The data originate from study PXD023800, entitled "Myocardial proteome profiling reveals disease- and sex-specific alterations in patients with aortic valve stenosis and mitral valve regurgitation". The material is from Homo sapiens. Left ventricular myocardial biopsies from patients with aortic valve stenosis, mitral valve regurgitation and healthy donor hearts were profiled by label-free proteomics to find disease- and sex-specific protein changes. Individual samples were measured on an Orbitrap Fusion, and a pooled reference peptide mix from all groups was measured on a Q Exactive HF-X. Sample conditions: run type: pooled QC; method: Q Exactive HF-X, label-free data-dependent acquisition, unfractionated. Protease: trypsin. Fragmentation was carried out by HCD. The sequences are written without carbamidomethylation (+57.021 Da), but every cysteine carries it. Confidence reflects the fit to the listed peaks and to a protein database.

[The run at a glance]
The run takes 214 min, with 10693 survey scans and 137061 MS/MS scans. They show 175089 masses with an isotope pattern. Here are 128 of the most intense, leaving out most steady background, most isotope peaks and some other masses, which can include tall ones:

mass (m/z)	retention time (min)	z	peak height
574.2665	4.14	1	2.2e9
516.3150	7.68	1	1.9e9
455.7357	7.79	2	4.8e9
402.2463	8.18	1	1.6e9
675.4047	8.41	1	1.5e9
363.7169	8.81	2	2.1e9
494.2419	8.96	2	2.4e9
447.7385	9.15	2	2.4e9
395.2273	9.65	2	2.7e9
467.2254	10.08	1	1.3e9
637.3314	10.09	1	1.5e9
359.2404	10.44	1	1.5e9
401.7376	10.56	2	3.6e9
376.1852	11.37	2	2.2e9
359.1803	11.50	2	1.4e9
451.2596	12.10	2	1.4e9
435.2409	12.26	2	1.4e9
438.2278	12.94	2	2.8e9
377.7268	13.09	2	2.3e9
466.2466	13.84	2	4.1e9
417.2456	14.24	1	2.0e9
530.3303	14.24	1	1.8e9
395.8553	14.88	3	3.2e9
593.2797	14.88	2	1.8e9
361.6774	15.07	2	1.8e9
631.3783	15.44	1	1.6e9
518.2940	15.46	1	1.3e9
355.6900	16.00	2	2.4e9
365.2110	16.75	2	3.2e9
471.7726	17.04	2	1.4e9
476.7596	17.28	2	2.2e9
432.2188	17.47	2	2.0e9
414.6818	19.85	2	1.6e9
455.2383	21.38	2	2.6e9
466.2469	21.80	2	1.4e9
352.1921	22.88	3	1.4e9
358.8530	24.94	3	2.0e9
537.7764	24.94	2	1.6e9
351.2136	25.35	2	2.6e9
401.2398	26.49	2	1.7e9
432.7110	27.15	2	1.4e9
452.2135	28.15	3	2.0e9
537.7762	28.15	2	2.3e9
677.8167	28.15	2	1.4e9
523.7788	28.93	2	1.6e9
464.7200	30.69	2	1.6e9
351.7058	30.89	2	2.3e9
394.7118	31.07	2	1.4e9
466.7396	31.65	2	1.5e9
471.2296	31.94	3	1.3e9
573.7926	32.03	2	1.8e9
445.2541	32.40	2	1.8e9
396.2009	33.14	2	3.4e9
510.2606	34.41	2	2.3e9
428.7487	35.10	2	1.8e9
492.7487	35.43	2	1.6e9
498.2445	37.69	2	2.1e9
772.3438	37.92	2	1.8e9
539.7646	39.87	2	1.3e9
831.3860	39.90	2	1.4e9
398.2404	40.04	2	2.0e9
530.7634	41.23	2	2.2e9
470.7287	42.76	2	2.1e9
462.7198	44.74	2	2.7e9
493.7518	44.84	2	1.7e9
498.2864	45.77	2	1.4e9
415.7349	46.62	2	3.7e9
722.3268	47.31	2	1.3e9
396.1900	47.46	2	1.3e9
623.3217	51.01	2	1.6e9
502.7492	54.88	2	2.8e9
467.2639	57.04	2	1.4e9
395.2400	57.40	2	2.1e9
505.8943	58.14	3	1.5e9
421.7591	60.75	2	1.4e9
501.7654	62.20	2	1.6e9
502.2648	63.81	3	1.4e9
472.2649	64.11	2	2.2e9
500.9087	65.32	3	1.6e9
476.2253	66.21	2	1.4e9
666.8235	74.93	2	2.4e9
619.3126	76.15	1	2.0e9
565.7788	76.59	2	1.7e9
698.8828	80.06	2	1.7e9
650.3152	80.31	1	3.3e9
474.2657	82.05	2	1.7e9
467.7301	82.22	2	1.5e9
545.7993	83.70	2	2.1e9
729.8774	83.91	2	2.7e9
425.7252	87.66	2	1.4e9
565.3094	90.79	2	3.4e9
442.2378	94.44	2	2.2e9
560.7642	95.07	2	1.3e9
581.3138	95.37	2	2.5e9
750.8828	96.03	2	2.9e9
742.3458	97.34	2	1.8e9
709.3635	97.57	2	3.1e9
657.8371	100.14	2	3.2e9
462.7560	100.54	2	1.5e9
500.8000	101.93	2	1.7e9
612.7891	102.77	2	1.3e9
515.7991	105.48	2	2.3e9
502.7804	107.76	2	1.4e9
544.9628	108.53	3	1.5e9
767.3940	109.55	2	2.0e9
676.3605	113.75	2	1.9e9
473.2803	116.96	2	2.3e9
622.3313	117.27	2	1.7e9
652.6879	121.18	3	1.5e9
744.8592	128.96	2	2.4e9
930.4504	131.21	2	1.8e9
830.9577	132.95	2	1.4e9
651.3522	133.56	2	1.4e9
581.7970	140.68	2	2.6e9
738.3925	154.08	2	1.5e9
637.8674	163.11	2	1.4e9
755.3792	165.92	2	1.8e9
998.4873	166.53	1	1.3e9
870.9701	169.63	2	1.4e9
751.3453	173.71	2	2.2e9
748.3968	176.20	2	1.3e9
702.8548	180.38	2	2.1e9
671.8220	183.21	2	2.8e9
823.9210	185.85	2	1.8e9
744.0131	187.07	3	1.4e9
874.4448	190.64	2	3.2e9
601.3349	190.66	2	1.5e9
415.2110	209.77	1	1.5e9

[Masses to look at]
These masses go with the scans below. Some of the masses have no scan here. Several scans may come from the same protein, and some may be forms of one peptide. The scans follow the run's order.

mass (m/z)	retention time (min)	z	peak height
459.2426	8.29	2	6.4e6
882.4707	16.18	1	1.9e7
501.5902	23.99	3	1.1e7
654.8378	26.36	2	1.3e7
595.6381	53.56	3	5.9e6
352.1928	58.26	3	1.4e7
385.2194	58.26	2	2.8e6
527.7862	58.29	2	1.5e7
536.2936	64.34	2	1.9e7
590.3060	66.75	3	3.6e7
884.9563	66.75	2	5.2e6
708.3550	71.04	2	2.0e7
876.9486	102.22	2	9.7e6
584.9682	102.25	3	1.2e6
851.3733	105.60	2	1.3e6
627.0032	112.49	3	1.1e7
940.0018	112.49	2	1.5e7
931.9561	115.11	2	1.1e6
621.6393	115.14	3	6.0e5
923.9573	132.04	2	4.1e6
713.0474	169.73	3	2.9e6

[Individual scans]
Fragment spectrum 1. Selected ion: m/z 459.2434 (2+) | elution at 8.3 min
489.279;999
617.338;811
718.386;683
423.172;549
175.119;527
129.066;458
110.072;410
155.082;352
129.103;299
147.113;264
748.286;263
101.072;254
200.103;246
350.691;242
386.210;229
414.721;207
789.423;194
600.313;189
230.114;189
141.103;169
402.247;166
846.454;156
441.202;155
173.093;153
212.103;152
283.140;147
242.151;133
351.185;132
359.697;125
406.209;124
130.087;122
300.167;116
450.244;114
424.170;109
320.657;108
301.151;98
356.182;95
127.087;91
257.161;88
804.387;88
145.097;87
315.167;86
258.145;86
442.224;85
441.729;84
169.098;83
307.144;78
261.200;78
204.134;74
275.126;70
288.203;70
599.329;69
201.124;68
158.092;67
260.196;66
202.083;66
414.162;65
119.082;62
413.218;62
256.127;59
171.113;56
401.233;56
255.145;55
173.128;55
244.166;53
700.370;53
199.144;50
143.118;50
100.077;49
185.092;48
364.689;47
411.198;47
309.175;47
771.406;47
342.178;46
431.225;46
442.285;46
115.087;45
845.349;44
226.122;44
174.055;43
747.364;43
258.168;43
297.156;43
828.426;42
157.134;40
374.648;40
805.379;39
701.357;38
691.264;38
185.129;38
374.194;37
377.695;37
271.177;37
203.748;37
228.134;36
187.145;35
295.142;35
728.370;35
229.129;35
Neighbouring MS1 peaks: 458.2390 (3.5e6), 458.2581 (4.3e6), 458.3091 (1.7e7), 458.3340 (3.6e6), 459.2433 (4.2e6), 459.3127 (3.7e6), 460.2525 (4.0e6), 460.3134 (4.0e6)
Top candidate: AGATQSNIR
Confidence: 0.99
Protein: Xin actin-binding repeat-containing protein 1 (XIRP1, Q702N8)
Fragment ions:
- a2, 101.072
- b2, 129.066
- AT-CO internal, 145.097
- AT-H2O internal, 155.082
- y1-NH3, 158.092
- AT internal, 173.093
- y1, 175.119
- b3, 200.103
- SN internal, 202.083
- TQ-H2O internal, 212.103
- NI internal, 228.134
- TQ internal, 230.114
- y2-NH3, 271.177
- b4-H2O, 283.140
- y2, 288.203
- SNI-H2O internal, 297.156
- y5-H2O 2+, 300.167
- b4, 301.151
- y5 2+, 309.175
- SNI internal, 315.167
- y6-H2O 2+, 350.691
- y6-NH3 2+, 351.185
- y6 2+, 359.697
- y7-H2O 2+, 386.210
- y3, 402.247
- b5-H2O, 411.198
- y8-H2O 2+, 414.721
- p-H2O 2+, 450.244
- y4, 489.279
- y5-H2O, 599.329
- y5-NH3, 600.313
- y5, 617.338
- y6-H2O, 700.370
- y6-NH3, 701.357
- y6, 718.386
- y7-H2O, 771.406
- y7, 789.423
- y8-H2O, 828.426

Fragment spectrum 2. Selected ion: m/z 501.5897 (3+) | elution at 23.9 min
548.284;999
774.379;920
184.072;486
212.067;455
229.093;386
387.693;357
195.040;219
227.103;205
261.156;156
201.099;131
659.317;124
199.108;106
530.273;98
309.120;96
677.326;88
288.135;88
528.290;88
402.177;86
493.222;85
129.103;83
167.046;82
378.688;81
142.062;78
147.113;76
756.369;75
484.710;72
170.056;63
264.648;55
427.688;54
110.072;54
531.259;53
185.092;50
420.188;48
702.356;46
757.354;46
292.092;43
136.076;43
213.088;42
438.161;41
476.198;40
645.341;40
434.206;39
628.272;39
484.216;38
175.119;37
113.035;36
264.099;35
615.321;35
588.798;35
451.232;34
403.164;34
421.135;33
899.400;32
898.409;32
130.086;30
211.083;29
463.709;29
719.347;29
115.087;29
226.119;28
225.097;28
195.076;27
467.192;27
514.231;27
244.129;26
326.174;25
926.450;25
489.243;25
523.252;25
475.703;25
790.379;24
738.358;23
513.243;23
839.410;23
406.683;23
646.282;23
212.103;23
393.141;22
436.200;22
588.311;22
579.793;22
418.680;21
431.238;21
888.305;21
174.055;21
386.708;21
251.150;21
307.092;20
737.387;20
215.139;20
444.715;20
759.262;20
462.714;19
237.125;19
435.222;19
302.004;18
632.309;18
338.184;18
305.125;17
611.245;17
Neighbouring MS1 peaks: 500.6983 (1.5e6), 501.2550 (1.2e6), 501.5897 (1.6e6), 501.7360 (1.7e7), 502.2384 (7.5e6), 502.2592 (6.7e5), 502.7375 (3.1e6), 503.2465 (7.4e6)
Top candidate: DPLLHSHSSPAGQR as its M+1 isotope
Confidence: 0.90
Protein: Xin actin-binding repeat-containing protein 1 (XIRP1, Q702N8)
Fragment ions:
- immonium H, 110.072
- y1, 175.119
- a2, 185.092
- b2-H2O, 195.076
- b2, 213.088
- y5 2+, 264.648
- b3, 326.174
- y4, 431.238
- b8-H2O 2+, 435.222
- y10-H2O 2+, 523.252
- y5, 528.290
- y11-H2O 2+, 579.793
- y11 2+, 588.798
- y6, 615.321
- y12 2+, 645.341
- y7, 702.356
- y8, 839.410
- y9, 926.450

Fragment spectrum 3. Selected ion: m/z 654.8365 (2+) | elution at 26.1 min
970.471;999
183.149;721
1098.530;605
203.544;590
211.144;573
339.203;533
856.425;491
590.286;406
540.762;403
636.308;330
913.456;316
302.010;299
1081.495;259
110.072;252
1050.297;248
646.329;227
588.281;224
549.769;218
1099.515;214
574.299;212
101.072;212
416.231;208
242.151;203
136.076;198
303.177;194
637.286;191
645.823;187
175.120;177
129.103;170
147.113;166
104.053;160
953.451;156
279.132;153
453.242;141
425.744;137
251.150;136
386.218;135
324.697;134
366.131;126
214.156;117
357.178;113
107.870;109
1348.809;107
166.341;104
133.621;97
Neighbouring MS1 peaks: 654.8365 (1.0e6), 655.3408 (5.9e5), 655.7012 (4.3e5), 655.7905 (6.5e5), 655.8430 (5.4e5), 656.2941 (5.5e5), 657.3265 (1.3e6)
Top candidate: PLQGGPGQSTGPGR
Confidence: 0.99
Protein: Xin actin-binding repeat-containing protein 1 (XIRP1, Q702N8)
Fragment ions:
- immonium Q, 101.072
- y1, 175.120
- a2, 183.149
- b2, 211.144
- LQ-CO internal, 214.156
- LQ internal, 242.151
- b3, 339.203
- y4, 386.218
- b5, 453.242
- y12-H2O 2+, 540.762
- y12 2+, 549.769
- y6, 574.299
- b7-NH3, 590.286
- p-H2O 2+, 645.823
- p-NH3 2+, 646.329
- y9, 856.425
- y10, 913.456
- y11-NH3, 953.451
- y11, 970.471
- y12-NH3, 1081.495
- y12, 1098.530

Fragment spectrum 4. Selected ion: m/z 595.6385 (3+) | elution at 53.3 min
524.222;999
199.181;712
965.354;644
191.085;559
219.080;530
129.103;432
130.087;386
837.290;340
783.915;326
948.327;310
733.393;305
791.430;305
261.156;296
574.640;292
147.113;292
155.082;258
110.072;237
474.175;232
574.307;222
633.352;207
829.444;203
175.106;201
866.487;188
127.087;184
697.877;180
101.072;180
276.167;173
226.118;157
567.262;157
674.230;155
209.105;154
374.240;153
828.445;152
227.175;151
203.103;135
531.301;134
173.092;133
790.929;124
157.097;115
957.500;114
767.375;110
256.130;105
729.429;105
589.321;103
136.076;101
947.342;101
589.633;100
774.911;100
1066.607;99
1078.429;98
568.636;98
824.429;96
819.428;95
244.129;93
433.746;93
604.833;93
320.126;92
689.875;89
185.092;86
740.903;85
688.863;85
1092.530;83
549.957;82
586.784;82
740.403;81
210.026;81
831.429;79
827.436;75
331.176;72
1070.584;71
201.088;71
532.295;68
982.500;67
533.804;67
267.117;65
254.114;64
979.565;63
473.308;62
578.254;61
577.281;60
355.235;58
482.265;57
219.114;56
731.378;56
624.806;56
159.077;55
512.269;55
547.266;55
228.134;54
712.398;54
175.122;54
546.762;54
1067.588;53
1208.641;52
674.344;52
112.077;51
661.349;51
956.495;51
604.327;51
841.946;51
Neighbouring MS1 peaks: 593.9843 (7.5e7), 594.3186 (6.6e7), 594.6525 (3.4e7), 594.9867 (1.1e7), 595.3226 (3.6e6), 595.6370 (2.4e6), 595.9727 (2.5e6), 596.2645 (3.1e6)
Top candidate: M(ox)ATAEAQSLHQQVLNK
Confidence: 0.99
Protein: Xin actin-binding repeat-containing protein 1 (XIRP1, Q702N8)
Fragment ions:
- immonium Q, 101.072
- immonium H, 110.072
- y1-H2O, 129.103
- y1-NH3, 130.087
- y1, 147.113
- b2-CH4SO, 155.082
- a2, 191.085
- b2, 219.080
- y2-NH3, 244.129
- b3-CH4SO, 256.130
- y2, 261.156
- b3, 320.126
- y3, 374.240
- y7 2+, 433.746
- y4, 473.308
- y9 2+, 533.804
- p-CH4SO 3+, 574.307
- p-CH4SO 3+ isotope, 574.640
- y10-NH3 2+, 589.321
- p-H2O 3+, 589.633
- y11 2+, 633.352
- y12-H2O 2+, 688.863
- y12 2+, 697.877
- y6-NH3, 712.398
- y6, 729.429
- y13 2+, 733.393
- y14-H2O 2+, 774.911
- y14 2+, 783.915
- y15 2+, 819.428
- y7, 866.487
- y8, 979.565
- y9, 1066.607

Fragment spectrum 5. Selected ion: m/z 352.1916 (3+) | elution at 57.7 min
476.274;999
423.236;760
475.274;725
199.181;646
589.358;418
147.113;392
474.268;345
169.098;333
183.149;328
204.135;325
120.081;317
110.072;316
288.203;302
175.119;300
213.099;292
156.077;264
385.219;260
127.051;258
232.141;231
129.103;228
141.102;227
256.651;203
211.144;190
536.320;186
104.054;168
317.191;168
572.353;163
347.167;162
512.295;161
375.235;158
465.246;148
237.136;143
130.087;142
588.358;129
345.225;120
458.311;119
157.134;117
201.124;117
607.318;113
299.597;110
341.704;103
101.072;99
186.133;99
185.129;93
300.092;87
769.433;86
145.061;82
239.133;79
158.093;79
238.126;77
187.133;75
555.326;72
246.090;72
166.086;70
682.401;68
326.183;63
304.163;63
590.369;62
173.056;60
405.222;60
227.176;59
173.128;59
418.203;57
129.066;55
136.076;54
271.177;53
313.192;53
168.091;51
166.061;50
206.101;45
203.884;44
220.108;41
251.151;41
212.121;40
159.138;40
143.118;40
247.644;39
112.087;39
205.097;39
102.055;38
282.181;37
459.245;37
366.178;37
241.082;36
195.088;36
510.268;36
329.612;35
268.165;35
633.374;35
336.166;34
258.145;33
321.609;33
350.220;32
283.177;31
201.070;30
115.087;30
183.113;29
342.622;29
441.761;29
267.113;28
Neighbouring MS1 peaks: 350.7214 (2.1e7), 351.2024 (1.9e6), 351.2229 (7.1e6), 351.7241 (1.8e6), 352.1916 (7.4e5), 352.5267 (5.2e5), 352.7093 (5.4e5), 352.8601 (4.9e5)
Top candidate: GDLSGLHSLR
Confidence: 0.90
Protein: Xin actin-binding repeat-containing protein 1 (XIRP1, Q702N8)
Fragment ions:
- immonium H, 110.072
- immonium R-NH3, 112.087
- a2, 145.061
- y1-NH3, 158.093
- b2, 173.056
- y1, 175.119
- y4-H2O 2+, 247.644
- y4 2+, 256.651
- a3, 258.145
- y2-NH3, 271.177
- y2, 288.203
- y5 2+, 313.192
- y6 2+, 341.704
- y3, 375.235
- y7 2+, 385.219
- y8 2+, 441.761
- y4, 512.295
- y6, 682.401
- y7, 769.433

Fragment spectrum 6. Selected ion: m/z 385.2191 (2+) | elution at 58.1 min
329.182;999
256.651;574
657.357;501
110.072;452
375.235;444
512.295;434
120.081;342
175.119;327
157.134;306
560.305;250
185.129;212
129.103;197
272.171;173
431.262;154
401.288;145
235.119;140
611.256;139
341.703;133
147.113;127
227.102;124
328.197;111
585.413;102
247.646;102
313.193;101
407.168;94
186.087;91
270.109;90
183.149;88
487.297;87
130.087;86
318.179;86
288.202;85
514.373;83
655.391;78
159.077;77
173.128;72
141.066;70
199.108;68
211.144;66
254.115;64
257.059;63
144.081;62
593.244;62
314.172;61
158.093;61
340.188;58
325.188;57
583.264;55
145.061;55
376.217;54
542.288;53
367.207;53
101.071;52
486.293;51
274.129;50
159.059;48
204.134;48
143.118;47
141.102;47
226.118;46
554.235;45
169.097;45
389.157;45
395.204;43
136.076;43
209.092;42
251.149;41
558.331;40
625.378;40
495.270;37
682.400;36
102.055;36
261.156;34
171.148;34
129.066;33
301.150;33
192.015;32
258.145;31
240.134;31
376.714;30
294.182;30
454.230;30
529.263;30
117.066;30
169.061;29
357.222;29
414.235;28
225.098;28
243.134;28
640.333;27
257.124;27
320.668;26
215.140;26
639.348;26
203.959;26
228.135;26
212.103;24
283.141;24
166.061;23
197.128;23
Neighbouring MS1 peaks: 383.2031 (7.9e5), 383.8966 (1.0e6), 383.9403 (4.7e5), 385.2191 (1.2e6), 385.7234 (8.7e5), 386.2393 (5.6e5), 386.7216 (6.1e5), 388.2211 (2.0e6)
Compared with scan 5, this peptide measures about 285.13 Da lighter. The two peak together, so the shorter may have broken off the longer in the ion source. The peaks in common include scan 5's y1, y2, y3, y4, y4 2+, y5 2+, y6 and y6 2+.
Top candidate: SGLHSLR
Confidence: 0.99
Protein: Xin actin-binding repeat-containing protein 1 (XIRP1, Q702N8) (or a close relative)
Fragment ions:
- immonium H, 110.072
- a2, 117.066
- b2, 145.061
- y1-NH3, 158.093
- y1, 175.119
- b3-H2O, 240.134
- y4-H2O 2+, 247.646
- y4 2+, 256.651
- b3, 258.145
- y2, 288.202
- y5 2+, 313.193
- y6 2+, 341.703
- y3-H2O, 357.222
- a4, 367.207
- y3, 375.235
- p-H2O 2+, 376.217
- b4, 395.204
- y4-NH3, 495.270
- y4, 512.295
- y5, 625.378
- y6, 682.400

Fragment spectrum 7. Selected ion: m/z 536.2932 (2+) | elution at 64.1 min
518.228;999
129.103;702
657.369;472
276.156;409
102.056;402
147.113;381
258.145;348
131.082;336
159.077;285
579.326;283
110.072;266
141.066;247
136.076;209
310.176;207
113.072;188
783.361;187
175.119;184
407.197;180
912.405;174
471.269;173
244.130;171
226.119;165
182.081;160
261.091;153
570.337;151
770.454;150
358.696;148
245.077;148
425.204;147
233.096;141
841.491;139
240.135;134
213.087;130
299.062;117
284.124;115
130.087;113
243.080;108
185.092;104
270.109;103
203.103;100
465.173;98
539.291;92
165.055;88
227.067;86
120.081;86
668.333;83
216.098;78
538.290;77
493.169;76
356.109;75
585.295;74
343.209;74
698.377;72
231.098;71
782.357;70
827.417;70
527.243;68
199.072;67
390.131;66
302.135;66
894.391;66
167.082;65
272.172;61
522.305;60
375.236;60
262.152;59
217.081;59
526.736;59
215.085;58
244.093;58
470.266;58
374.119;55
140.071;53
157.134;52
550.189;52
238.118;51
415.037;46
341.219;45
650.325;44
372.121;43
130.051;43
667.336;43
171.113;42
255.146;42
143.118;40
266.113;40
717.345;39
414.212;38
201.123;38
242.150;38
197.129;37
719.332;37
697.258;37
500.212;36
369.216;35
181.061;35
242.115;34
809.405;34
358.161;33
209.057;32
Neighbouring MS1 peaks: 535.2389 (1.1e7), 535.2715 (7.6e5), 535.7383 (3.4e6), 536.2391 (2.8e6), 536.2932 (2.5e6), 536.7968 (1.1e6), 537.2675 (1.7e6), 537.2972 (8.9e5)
Top candidate: ETALSVQAPR
Confidence: 0.99
Protein: Xin actin-binding repeat-containing protein 1 (XIRP1, Q702N8)
Fragment ions:
- a1, 102.056
- y1, 175.119
- a2, 203.103
- b2-H2O, 213.087
- b2, 231.098
- y2-NH3, 255.146
- y2, 272.172
- b3-H2O, 284.124
- b3, 302.135
- y3, 343.209
- y4, 471.269
- y5, 570.337
- y6, 657.369
- y7, 770.454
- y8, 841.491

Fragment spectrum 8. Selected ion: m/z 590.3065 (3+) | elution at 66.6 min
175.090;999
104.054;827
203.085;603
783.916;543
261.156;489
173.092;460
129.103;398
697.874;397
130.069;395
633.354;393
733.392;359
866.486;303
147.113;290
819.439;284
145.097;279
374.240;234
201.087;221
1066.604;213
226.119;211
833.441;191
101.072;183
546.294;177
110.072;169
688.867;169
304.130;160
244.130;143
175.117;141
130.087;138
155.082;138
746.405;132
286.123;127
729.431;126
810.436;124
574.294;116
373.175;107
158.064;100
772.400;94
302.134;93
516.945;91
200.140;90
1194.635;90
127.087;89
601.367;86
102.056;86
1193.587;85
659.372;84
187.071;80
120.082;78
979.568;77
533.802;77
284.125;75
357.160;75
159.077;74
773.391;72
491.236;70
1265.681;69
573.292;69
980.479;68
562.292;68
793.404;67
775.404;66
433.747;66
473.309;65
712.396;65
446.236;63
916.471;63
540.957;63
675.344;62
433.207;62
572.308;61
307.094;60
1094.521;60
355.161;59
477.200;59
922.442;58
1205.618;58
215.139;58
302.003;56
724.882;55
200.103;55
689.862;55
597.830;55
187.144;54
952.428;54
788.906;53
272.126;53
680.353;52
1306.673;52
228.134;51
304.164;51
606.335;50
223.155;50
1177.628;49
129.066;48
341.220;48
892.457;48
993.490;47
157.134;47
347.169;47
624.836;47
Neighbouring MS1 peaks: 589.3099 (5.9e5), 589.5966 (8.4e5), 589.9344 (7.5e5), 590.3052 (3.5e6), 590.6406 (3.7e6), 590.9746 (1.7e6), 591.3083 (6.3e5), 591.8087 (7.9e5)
Relative to scan 4, this peptide measures about 16.00 Da lighter. The peaks in common include scan 4's y8, y9, y9 2+, y11 2+, y12 2+, y13 2+, y14 2+ and y15 2+. Moved by the same mass: that scan's b2 to 203.085, b3 to 304.130.
Top candidate: MATAEAQSLHQQVLNK
Confidence: 0.99
Protein: Xin actin-binding repeat-containing protein 1 (XIRP1, Q702N8)
Fragment ions:
- immonium Q, 101.072
- immonium E, 102.056
- immonium M, 104.054
- immonium H, 110.072
- y1-H2O, 129.103
- y1-NH3, 130.087
- AT-CO internal, 145.097
- y1, 147.113
- AT-H2O internal, 155.082
- AT internal, 173.092
- a2, 175.090
- AQ internal, 200.103
- QV-CO internal, 200.140
- AE internal, 201.087
- b2, 203.085
- QV internal, 228.134
- y2-NH3, 244.130
- y2, 261.156
- AEA internal, 272.126
- TAE-H2O internal, 284.125
- b3-H2O, 286.123
- TAE internal, 302.134
- b3, 304.130
- QVL internal, 341.220
- b4-H2O, 357.160
- ATAE internal, 373.175
- y3, 374.240
- y7 2+, 433.747
- y4, 473.309
- y9 2+, 533.802
- y10 2+, 597.830
- y5, 601.367
- y11-NH3 2+, 624.836
- y11 2+, 633.354
- y12-H2O 2+, 688.867
- y12 2+, 697.874
- y6-NH3, 712.396
- y13-NH3 2+, 724.882
- y6, 729.431
- y13 2+, 733.392
- y14-NH3 2+, 775.404
- y14 2+, 783.916
- y15-H2O 2+, 810.436
- y15 2+, 819.439
- y7, 866.486
- y8, 979.568
- y9, 1066.604
- y10-NH3, 1177.628
Likely co-fragmented peptide: GEQGFM(ox)GNTGPTGAVGDR, 3+, precursor 589.60. Ions: b2 187.071, y3 347.169, y4 446.236, y6 574.294, y7 675.344, y8 772.400

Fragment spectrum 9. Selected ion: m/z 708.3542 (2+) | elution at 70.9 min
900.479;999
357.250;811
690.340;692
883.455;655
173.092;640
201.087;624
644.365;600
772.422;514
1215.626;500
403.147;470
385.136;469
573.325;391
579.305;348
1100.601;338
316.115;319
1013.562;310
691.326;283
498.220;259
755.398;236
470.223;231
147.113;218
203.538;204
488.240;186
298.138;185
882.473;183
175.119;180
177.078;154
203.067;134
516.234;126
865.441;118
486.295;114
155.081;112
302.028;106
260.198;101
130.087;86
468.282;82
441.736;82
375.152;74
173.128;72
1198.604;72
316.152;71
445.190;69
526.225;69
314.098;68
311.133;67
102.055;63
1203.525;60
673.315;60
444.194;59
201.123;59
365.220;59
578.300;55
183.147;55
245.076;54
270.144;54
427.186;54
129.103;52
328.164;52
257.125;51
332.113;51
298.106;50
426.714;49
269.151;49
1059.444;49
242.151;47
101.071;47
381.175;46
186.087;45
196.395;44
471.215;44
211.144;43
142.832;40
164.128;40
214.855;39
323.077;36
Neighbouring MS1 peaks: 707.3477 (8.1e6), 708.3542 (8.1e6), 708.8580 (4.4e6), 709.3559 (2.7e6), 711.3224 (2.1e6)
Top candidate: AEDSIQQASEPLK
Confidence: 0.99
Protein: Xin actin-binding repeat-containing protein 1 (XIRP1, Q702N8)
Fragment ions:
- immonium Q, 101.071
- immonium E, 102.055
- y1-H2O, 129.103
- y1-NH3, 130.087
- y1, 147.113
- a2, 173.092
- SI-CO internal, 173.128
- b2, 201.087
- SI internal, 201.123
- DS internal, 203.067
- PL internal, 211.144
- IQ internal, 242.151
- ED internal, 245.076
- QQ internal, 257.125
- y2, 260.198
- b3-H2O, 298.106
- DSI-H2O internal, 298.138
- EDS-H2O internal, 314.098
- b3, 316.115
- DSI internal, 316.152
- QQA internal, 328.164
- EDS internal, 332.113
- y3, 357.250
- a4, 375.152
- b4-H2O, 385.136
- b4, 403.147
- y8-H2O 2+, 441.736
- y4-H2O, 468.282
- y4, 486.295
- a5, 488.240
- b5-H2O, 498.220
- b5, 516.234
- y5, 573.325
- y6, 644.365
- y7-NH3, 755.398
- y7, 772.422
- y8-H2O, 882.473
- y8-NH3, 883.455
- y8, 900.479
- y9, 1013.562
- y10, 1100.601
- y11-NH3, 1198.604
- y11, 1215.626

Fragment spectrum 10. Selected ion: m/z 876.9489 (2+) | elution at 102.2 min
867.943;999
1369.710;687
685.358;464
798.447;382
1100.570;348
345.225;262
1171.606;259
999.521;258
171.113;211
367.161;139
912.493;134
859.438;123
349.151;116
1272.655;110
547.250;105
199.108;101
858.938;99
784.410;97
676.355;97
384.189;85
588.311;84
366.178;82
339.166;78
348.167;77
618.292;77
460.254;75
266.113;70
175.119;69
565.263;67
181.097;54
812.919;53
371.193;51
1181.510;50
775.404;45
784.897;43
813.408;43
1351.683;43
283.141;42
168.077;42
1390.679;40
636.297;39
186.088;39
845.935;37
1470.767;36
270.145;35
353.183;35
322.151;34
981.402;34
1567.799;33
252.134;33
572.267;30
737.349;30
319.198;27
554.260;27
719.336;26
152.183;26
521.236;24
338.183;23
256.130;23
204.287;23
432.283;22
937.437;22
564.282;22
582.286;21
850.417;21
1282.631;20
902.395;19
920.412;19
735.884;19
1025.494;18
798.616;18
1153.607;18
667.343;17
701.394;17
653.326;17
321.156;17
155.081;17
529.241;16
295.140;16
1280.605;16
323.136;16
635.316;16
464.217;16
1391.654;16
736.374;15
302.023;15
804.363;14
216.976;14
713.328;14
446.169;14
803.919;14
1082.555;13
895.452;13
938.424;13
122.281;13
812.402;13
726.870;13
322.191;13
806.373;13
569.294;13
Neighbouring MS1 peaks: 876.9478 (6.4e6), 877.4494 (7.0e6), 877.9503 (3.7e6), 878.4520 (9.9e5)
Top candidate: QGPTPTATSNPIQDGLR
Confidence: 0.99
Protein: Xin actin-binding repeat-containing protein 1 (XIRP1, Q702N8)
Fragment ions:
- GP internal, 155.081
- b2-H2O, 168.077
- GL internal, 171.113
- y1, 175.119
- PT-H2O internal, 181.097
- b2, 186.088
- PT internal, 199.108
- PTA-H2O internal, 252.134
- GPT internal, 256.130
- b3-NH3, 266.113
- PTA internal, 270.145
- b3, 283.141
- y3, 345.225
- GPTP internal, 353.183
- b4-H2O, 366.178
- b4-NH3, 367.161
- TPTA internal, 371.193
- b4, 384.189
- y4, 460.254
- b5-NH3, 464.217
- b6-H2O, 564.282
- b6-NH3, 565.263
- PTPTAT internal, 569.294
- PTATSN internal, 572.267
- b6, 582.286
- y5, 588.311
- b7-H2O, 635.316
- b7-NH3, 636.297
- b7, 653.326
- y13-H2O 2+, 676.355
- y13 2+, 685.358
- y6, 701.394
- y14-H2O 2+, 726.870
- y14 2+, 735.884
- b8-NH3, 737.349
- y15-H2O 2+, 775.404
- y15 2+, 784.410
- y7, 798.447
- y16-H2O 2+, 803.919
- y16 2+, 812.919
- p-H2O 2+, 867.943
- y8, 912.493
- b10-H2O, 937.437
- b10-NH3, 938.424
- y9, 999.521
- y10-H2O, 1082.555
- y10, 1100.570
- y11-H2O, 1153.607
- y11, 1171.606
- y12, 1272.655
- y13, 1369.710
- b14-NH3, 1391.654
- y14, 1470.767
- y15, 1567.799

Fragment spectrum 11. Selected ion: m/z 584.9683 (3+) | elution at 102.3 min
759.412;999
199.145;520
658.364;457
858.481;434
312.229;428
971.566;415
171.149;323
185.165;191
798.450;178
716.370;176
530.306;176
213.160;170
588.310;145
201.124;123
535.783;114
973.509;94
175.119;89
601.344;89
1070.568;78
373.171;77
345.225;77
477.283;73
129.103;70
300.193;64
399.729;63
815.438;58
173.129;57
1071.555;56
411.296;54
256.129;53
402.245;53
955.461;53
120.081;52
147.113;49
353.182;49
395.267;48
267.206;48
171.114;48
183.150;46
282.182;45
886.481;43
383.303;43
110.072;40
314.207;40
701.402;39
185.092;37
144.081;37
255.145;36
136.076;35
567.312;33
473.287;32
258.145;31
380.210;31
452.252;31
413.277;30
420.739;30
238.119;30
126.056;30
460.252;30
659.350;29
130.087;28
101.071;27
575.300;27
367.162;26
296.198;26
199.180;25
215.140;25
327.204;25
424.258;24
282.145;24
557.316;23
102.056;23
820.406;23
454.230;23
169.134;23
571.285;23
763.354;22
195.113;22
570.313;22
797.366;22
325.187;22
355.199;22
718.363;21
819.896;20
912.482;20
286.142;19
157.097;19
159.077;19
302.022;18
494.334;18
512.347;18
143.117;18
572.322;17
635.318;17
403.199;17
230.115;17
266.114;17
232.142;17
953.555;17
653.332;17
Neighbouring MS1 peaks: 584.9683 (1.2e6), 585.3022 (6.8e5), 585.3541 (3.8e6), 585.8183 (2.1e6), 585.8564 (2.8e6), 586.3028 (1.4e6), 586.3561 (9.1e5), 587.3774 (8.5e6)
The same neutral mass as scan 10, at another charge and at about the same time. The peaks in common include that scan's b7, y1, y3, y4, y5, y6, y7 and y8.
Top candidate: QGPTPTATSNPIQDGLR
Confidence: 0.90
Protein: Xin actin-binding repeat-containing protein 1 (XIRP1, Q702N8)
Fragment ions:
- a1, 101.071
- y1, 175.119
- a3, 255.145
- b3-NH3, 266.114
- y5-NH3 2+, 286.142
- y3, 345.225
- b4-NH3, 367.162
- y7 2+, 399.729
- y4, 460.252
- y5-NH3, 571.285
- y5, 588.310
- b7-H2O, 635.318
- b7, 653.332
- y6, 701.402
- y7, 798.450
- y8, 912.482
- b10, 955.461
Likely co-fragmented peptide: VVLVTGAGAGLGR, 2+, precursor 585.35. Ions: b2 199.145, y2 232.142, b3 312.229, y4 402.245, b4 411.296, y5 473.287, b5 512.347, y6 530.306, y7 601.344, y8 658.364, y9 759.412, y10 858.481, y11 971.566

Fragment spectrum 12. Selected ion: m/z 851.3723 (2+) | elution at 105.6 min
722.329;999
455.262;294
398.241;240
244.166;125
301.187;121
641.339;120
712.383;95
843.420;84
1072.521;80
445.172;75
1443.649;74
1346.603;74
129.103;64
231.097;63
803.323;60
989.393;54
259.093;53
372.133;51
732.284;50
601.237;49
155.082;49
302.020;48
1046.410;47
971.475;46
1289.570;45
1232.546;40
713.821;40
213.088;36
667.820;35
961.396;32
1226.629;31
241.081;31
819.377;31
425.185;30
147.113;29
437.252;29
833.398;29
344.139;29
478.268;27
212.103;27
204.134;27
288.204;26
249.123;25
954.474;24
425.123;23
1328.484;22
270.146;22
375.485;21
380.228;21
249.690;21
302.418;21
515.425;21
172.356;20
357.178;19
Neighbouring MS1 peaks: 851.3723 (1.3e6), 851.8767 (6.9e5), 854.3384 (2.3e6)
Top candidate: EEPGGCTQMAWGPPGK
Confidence: 0.99
Protein: Xin actin-binding repeat-containing protein 1 (XIRP1, Q702N8)
Fragment ions:
- y1-H2O, 129.103
- y1, 147.113
- PG internal, 155.082
- y2, 204.134
- PGG internal, 212.103
- a2, 231.097
- b2-H2O, 241.081
- b2, 259.093
- y3, 301.187
- PGGC internal, 372.133
- y4-H2O, 380.228
- y4, 398.241
- y5, 455.262
- PGGCTQ internal, 601.237
- y6, 641.339
- y7, 712.383
- y14-NH3 2+, 713.821
- y14 2+, 722.329
- y8, 843.420
- y9, 971.475
- y10, 1072.521
- y11, 1232.546
- y12, 1289.570
- y13, 1346.603
- y14, 1443.649

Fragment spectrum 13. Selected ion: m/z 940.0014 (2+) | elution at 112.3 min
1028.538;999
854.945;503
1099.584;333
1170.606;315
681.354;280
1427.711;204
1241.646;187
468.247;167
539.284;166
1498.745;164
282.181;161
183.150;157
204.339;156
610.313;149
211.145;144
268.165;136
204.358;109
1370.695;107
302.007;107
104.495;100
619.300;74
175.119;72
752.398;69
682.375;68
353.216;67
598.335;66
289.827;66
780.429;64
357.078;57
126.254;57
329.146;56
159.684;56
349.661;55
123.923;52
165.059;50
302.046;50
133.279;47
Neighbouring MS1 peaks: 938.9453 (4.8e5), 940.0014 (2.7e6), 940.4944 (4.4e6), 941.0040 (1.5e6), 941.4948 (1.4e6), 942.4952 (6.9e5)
Top candidate: AVPLAGEAAAPAQLQNTEK
Confidence: 0.99
Protein: Xin actin-binding repeat-containing protein 1 (XIRP1, Q702N8)
Fragment ions:
- PL-CO internal, 183.150
- PL internal, 211.145
- b3, 268.165
- PLA internal, 282.181
- AGEA internal, 329.146
- PLAGE internal, 468.247
- PLAGEA internal, 539.284
- y5, 619.300
- b9, 780.429
- y17 2+, 854.945
- y9, 1028.538
- y10, 1099.584
- y11, 1170.606
- y12, 1241.646
- y13, 1370.695
- y14, 1427.711
- y15, 1498.745

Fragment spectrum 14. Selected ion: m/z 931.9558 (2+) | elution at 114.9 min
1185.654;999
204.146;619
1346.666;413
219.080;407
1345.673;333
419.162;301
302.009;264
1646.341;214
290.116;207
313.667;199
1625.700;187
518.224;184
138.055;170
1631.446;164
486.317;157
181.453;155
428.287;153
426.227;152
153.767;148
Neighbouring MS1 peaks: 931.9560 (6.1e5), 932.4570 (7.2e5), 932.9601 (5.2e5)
Top candidate: AM(ox)AEVCPGGLQAAETTLK
Confidence: 0.90
Protein: Xin actin-binding repeat-containing protein 1 (XIRP1, Q702N8)
Fragment ions:
- b2, 219.080
- b3, 290.116
- b4, 419.162
- b5, 518.224
- y12, 1185.654
- y13, 1345.673
- y13 isotope, 1346.666

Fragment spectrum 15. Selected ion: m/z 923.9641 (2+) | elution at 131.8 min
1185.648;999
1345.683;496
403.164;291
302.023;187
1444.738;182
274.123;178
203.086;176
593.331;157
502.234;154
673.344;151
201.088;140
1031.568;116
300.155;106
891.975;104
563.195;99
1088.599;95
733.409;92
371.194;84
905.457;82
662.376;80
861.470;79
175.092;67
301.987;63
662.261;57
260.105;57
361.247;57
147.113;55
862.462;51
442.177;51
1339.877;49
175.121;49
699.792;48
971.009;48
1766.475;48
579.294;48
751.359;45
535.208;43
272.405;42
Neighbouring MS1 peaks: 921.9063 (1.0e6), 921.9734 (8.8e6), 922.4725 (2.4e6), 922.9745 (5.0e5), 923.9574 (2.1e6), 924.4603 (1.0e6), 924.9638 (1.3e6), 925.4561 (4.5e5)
Compared with scan 14, this peptide measures about 15.98 Da lighter. The peaks in common include that scan's y12 and y13. Moved by the same mass: that scan's b5 to 502.234.
Top candidate: AMAEVCPGGLQAAETTLK
Confidence: 0.90
Protein: Xin actin-binding repeat-containing protein 1 (XIRP1, Q702N8)
Fragment ions:
- y1, 147.113
- a2, 175.092
- AE internal, 201.088
- b2, 203.086
- VC internal, 260.105
- b3, 274.123
- AEV internal, 300.155
- y3, 361.247
- b4, 403.164
- b5, 502.234
- y12 2+, 593.331
- b6, 662.261
- y6, 662.376
- y13 2+, 673.344
- y7, 733.409
- y8, 861.470
- y10, 1031.568
- y11, 1088.599
- y12, 1185.648
- y13, 1345.683
- y14, 1444.738

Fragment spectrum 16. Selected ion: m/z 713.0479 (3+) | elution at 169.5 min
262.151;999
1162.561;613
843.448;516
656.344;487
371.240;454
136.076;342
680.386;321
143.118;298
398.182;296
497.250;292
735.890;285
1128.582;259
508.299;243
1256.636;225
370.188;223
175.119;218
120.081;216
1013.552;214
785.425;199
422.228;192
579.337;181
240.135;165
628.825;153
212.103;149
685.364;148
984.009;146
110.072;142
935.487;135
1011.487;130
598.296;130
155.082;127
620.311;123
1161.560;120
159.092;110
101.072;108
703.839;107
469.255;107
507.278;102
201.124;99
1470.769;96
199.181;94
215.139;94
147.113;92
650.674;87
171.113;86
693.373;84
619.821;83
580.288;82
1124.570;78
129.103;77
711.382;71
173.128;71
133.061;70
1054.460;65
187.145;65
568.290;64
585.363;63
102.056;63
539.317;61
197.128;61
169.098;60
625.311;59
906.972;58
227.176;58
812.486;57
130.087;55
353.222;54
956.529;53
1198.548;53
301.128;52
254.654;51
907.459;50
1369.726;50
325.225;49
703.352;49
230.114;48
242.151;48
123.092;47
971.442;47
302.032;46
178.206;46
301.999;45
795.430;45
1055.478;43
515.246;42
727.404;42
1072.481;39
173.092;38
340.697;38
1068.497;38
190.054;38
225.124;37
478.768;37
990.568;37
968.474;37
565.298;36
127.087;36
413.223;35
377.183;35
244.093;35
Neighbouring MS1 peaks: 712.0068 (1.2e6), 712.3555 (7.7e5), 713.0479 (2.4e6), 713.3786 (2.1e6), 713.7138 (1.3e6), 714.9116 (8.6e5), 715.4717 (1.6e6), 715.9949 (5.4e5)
Top candidate: GLPGGWVTIQDGIYTAHPVR
Confidence: 0.99
Protein: Xin actin-binding repeat-containing protein 1 (XIRP1, Q702N8)
Fragment ions:
- immonium Q, 101.072
- immonium H, 110.072
- PG-CO internal, 127.087
- immonium Y, 136.076
- a2, 143.118
- PG internal, 155.082
- immonium W, 159.092
- b2, 171.113
- TA internal, 173.092
- VT-CO internal, 173.128
- y1, 175.119
- TI-CO internal, 187.145
- PV internal, 197.128
- VT internal, 201.124
- PGG internal, 212.103
- TI internal, 215.139
- IQ internal, 242.151
- QD internal, 244.093
- y4 2+, 254.654
- GGW internal, 301.128
- y6 2+, 340.697
- y3, 371.240
- PGGW internal, 398.182
- y7-H2O 2+, 413.223
- y7 2+, 422.228
- y8 2+, 478.768
- PGGWV internal, 497.250
- y9 2+, 507.278
- y4, 508.299
- b6, 568.290
- y5, 579.337
- PGGWVT internal, 598.296
- y11-H2O 2+, 619.821
- y11-NH3 2+, 620.311
- y11 2+, 628.825
- y18 3+, 656.344
- y6, 680.386
- y12 2+, 685.364
- y13 2+, 735.890
- y14 2+, 785.425
- y7, 843.448
- y16 2+, 906.972
- y17 2+, 935.487
- y8, 956.529
- y18 2+, 984.009
- y9, 1013.552
- b11, 1124.570
- y10, 1128.582
- y11, 1256.636
- y12, 1369.726
- y13, 1470.769

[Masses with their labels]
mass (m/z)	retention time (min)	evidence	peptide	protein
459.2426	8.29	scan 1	AGATQSNIR	XIRP1
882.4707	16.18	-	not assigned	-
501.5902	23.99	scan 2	DPLLHSHSSPAGQR as its M+1 isotope	XIRP1
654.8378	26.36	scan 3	PLQGGPGQSTGPGR	XIRP1
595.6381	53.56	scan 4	M(ox)ATAEAQSLHQQVLNK	XIRP1
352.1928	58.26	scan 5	GDLSGLHSLR	XIRP1
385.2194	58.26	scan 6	SGLHSLR	XIRP1 (or a close relative)
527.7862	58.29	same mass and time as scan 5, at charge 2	GDLSGLHSLR	XIRP1
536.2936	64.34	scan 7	ETALSVQAPR	XIRP1
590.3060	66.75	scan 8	MATAEAQSLHQQVLNK	XIRP1
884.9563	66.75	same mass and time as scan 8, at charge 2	MATAEAQSLHQQVLNK	XIRP1
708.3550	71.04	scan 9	AEDSIQQASEPLK	XIRP1
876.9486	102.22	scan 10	QGPTPTATSNPIQDGLR	XIRP1
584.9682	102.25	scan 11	QGPTPTATSNPIQDGLR	XIRP1
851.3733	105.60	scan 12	EEPGGCTQMAWGPPGK	XIRP1
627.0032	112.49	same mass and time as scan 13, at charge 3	AVPLAGEAAAPAQLQNTEK	XIRP1
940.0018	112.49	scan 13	AVPLAGEAAAPAQLQNTEK	XIRP1
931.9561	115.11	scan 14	AM(ox)AEVCPGGLQAAETTLK	XIRP1
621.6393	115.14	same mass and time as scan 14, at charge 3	AM(ox)AEVCPGGLQAAETTLK	XIRP1
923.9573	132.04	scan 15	AMAEVCPGGLQAAETTLK	XIRP1
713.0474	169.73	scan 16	GLPGGWVTIQDGIYTAHPVR	XIRP1

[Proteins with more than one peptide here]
- Scans 1, 2, 3, 4, 5, 6, 7, 8, 9, 10, 11, 12, 13, 14, 15 and 16: 13 peptides of Xin actin-binding repeat-containing protein 1 (XIRP1, Q702N8). These scans cover residues 936-945, 1001-1019, 1060-1075, 1078-1094, 1096-1104, 1130-1149, 1170-1227 and 1276-1302 of its 1843 residues. 1 of the peptides could also come from a close relative.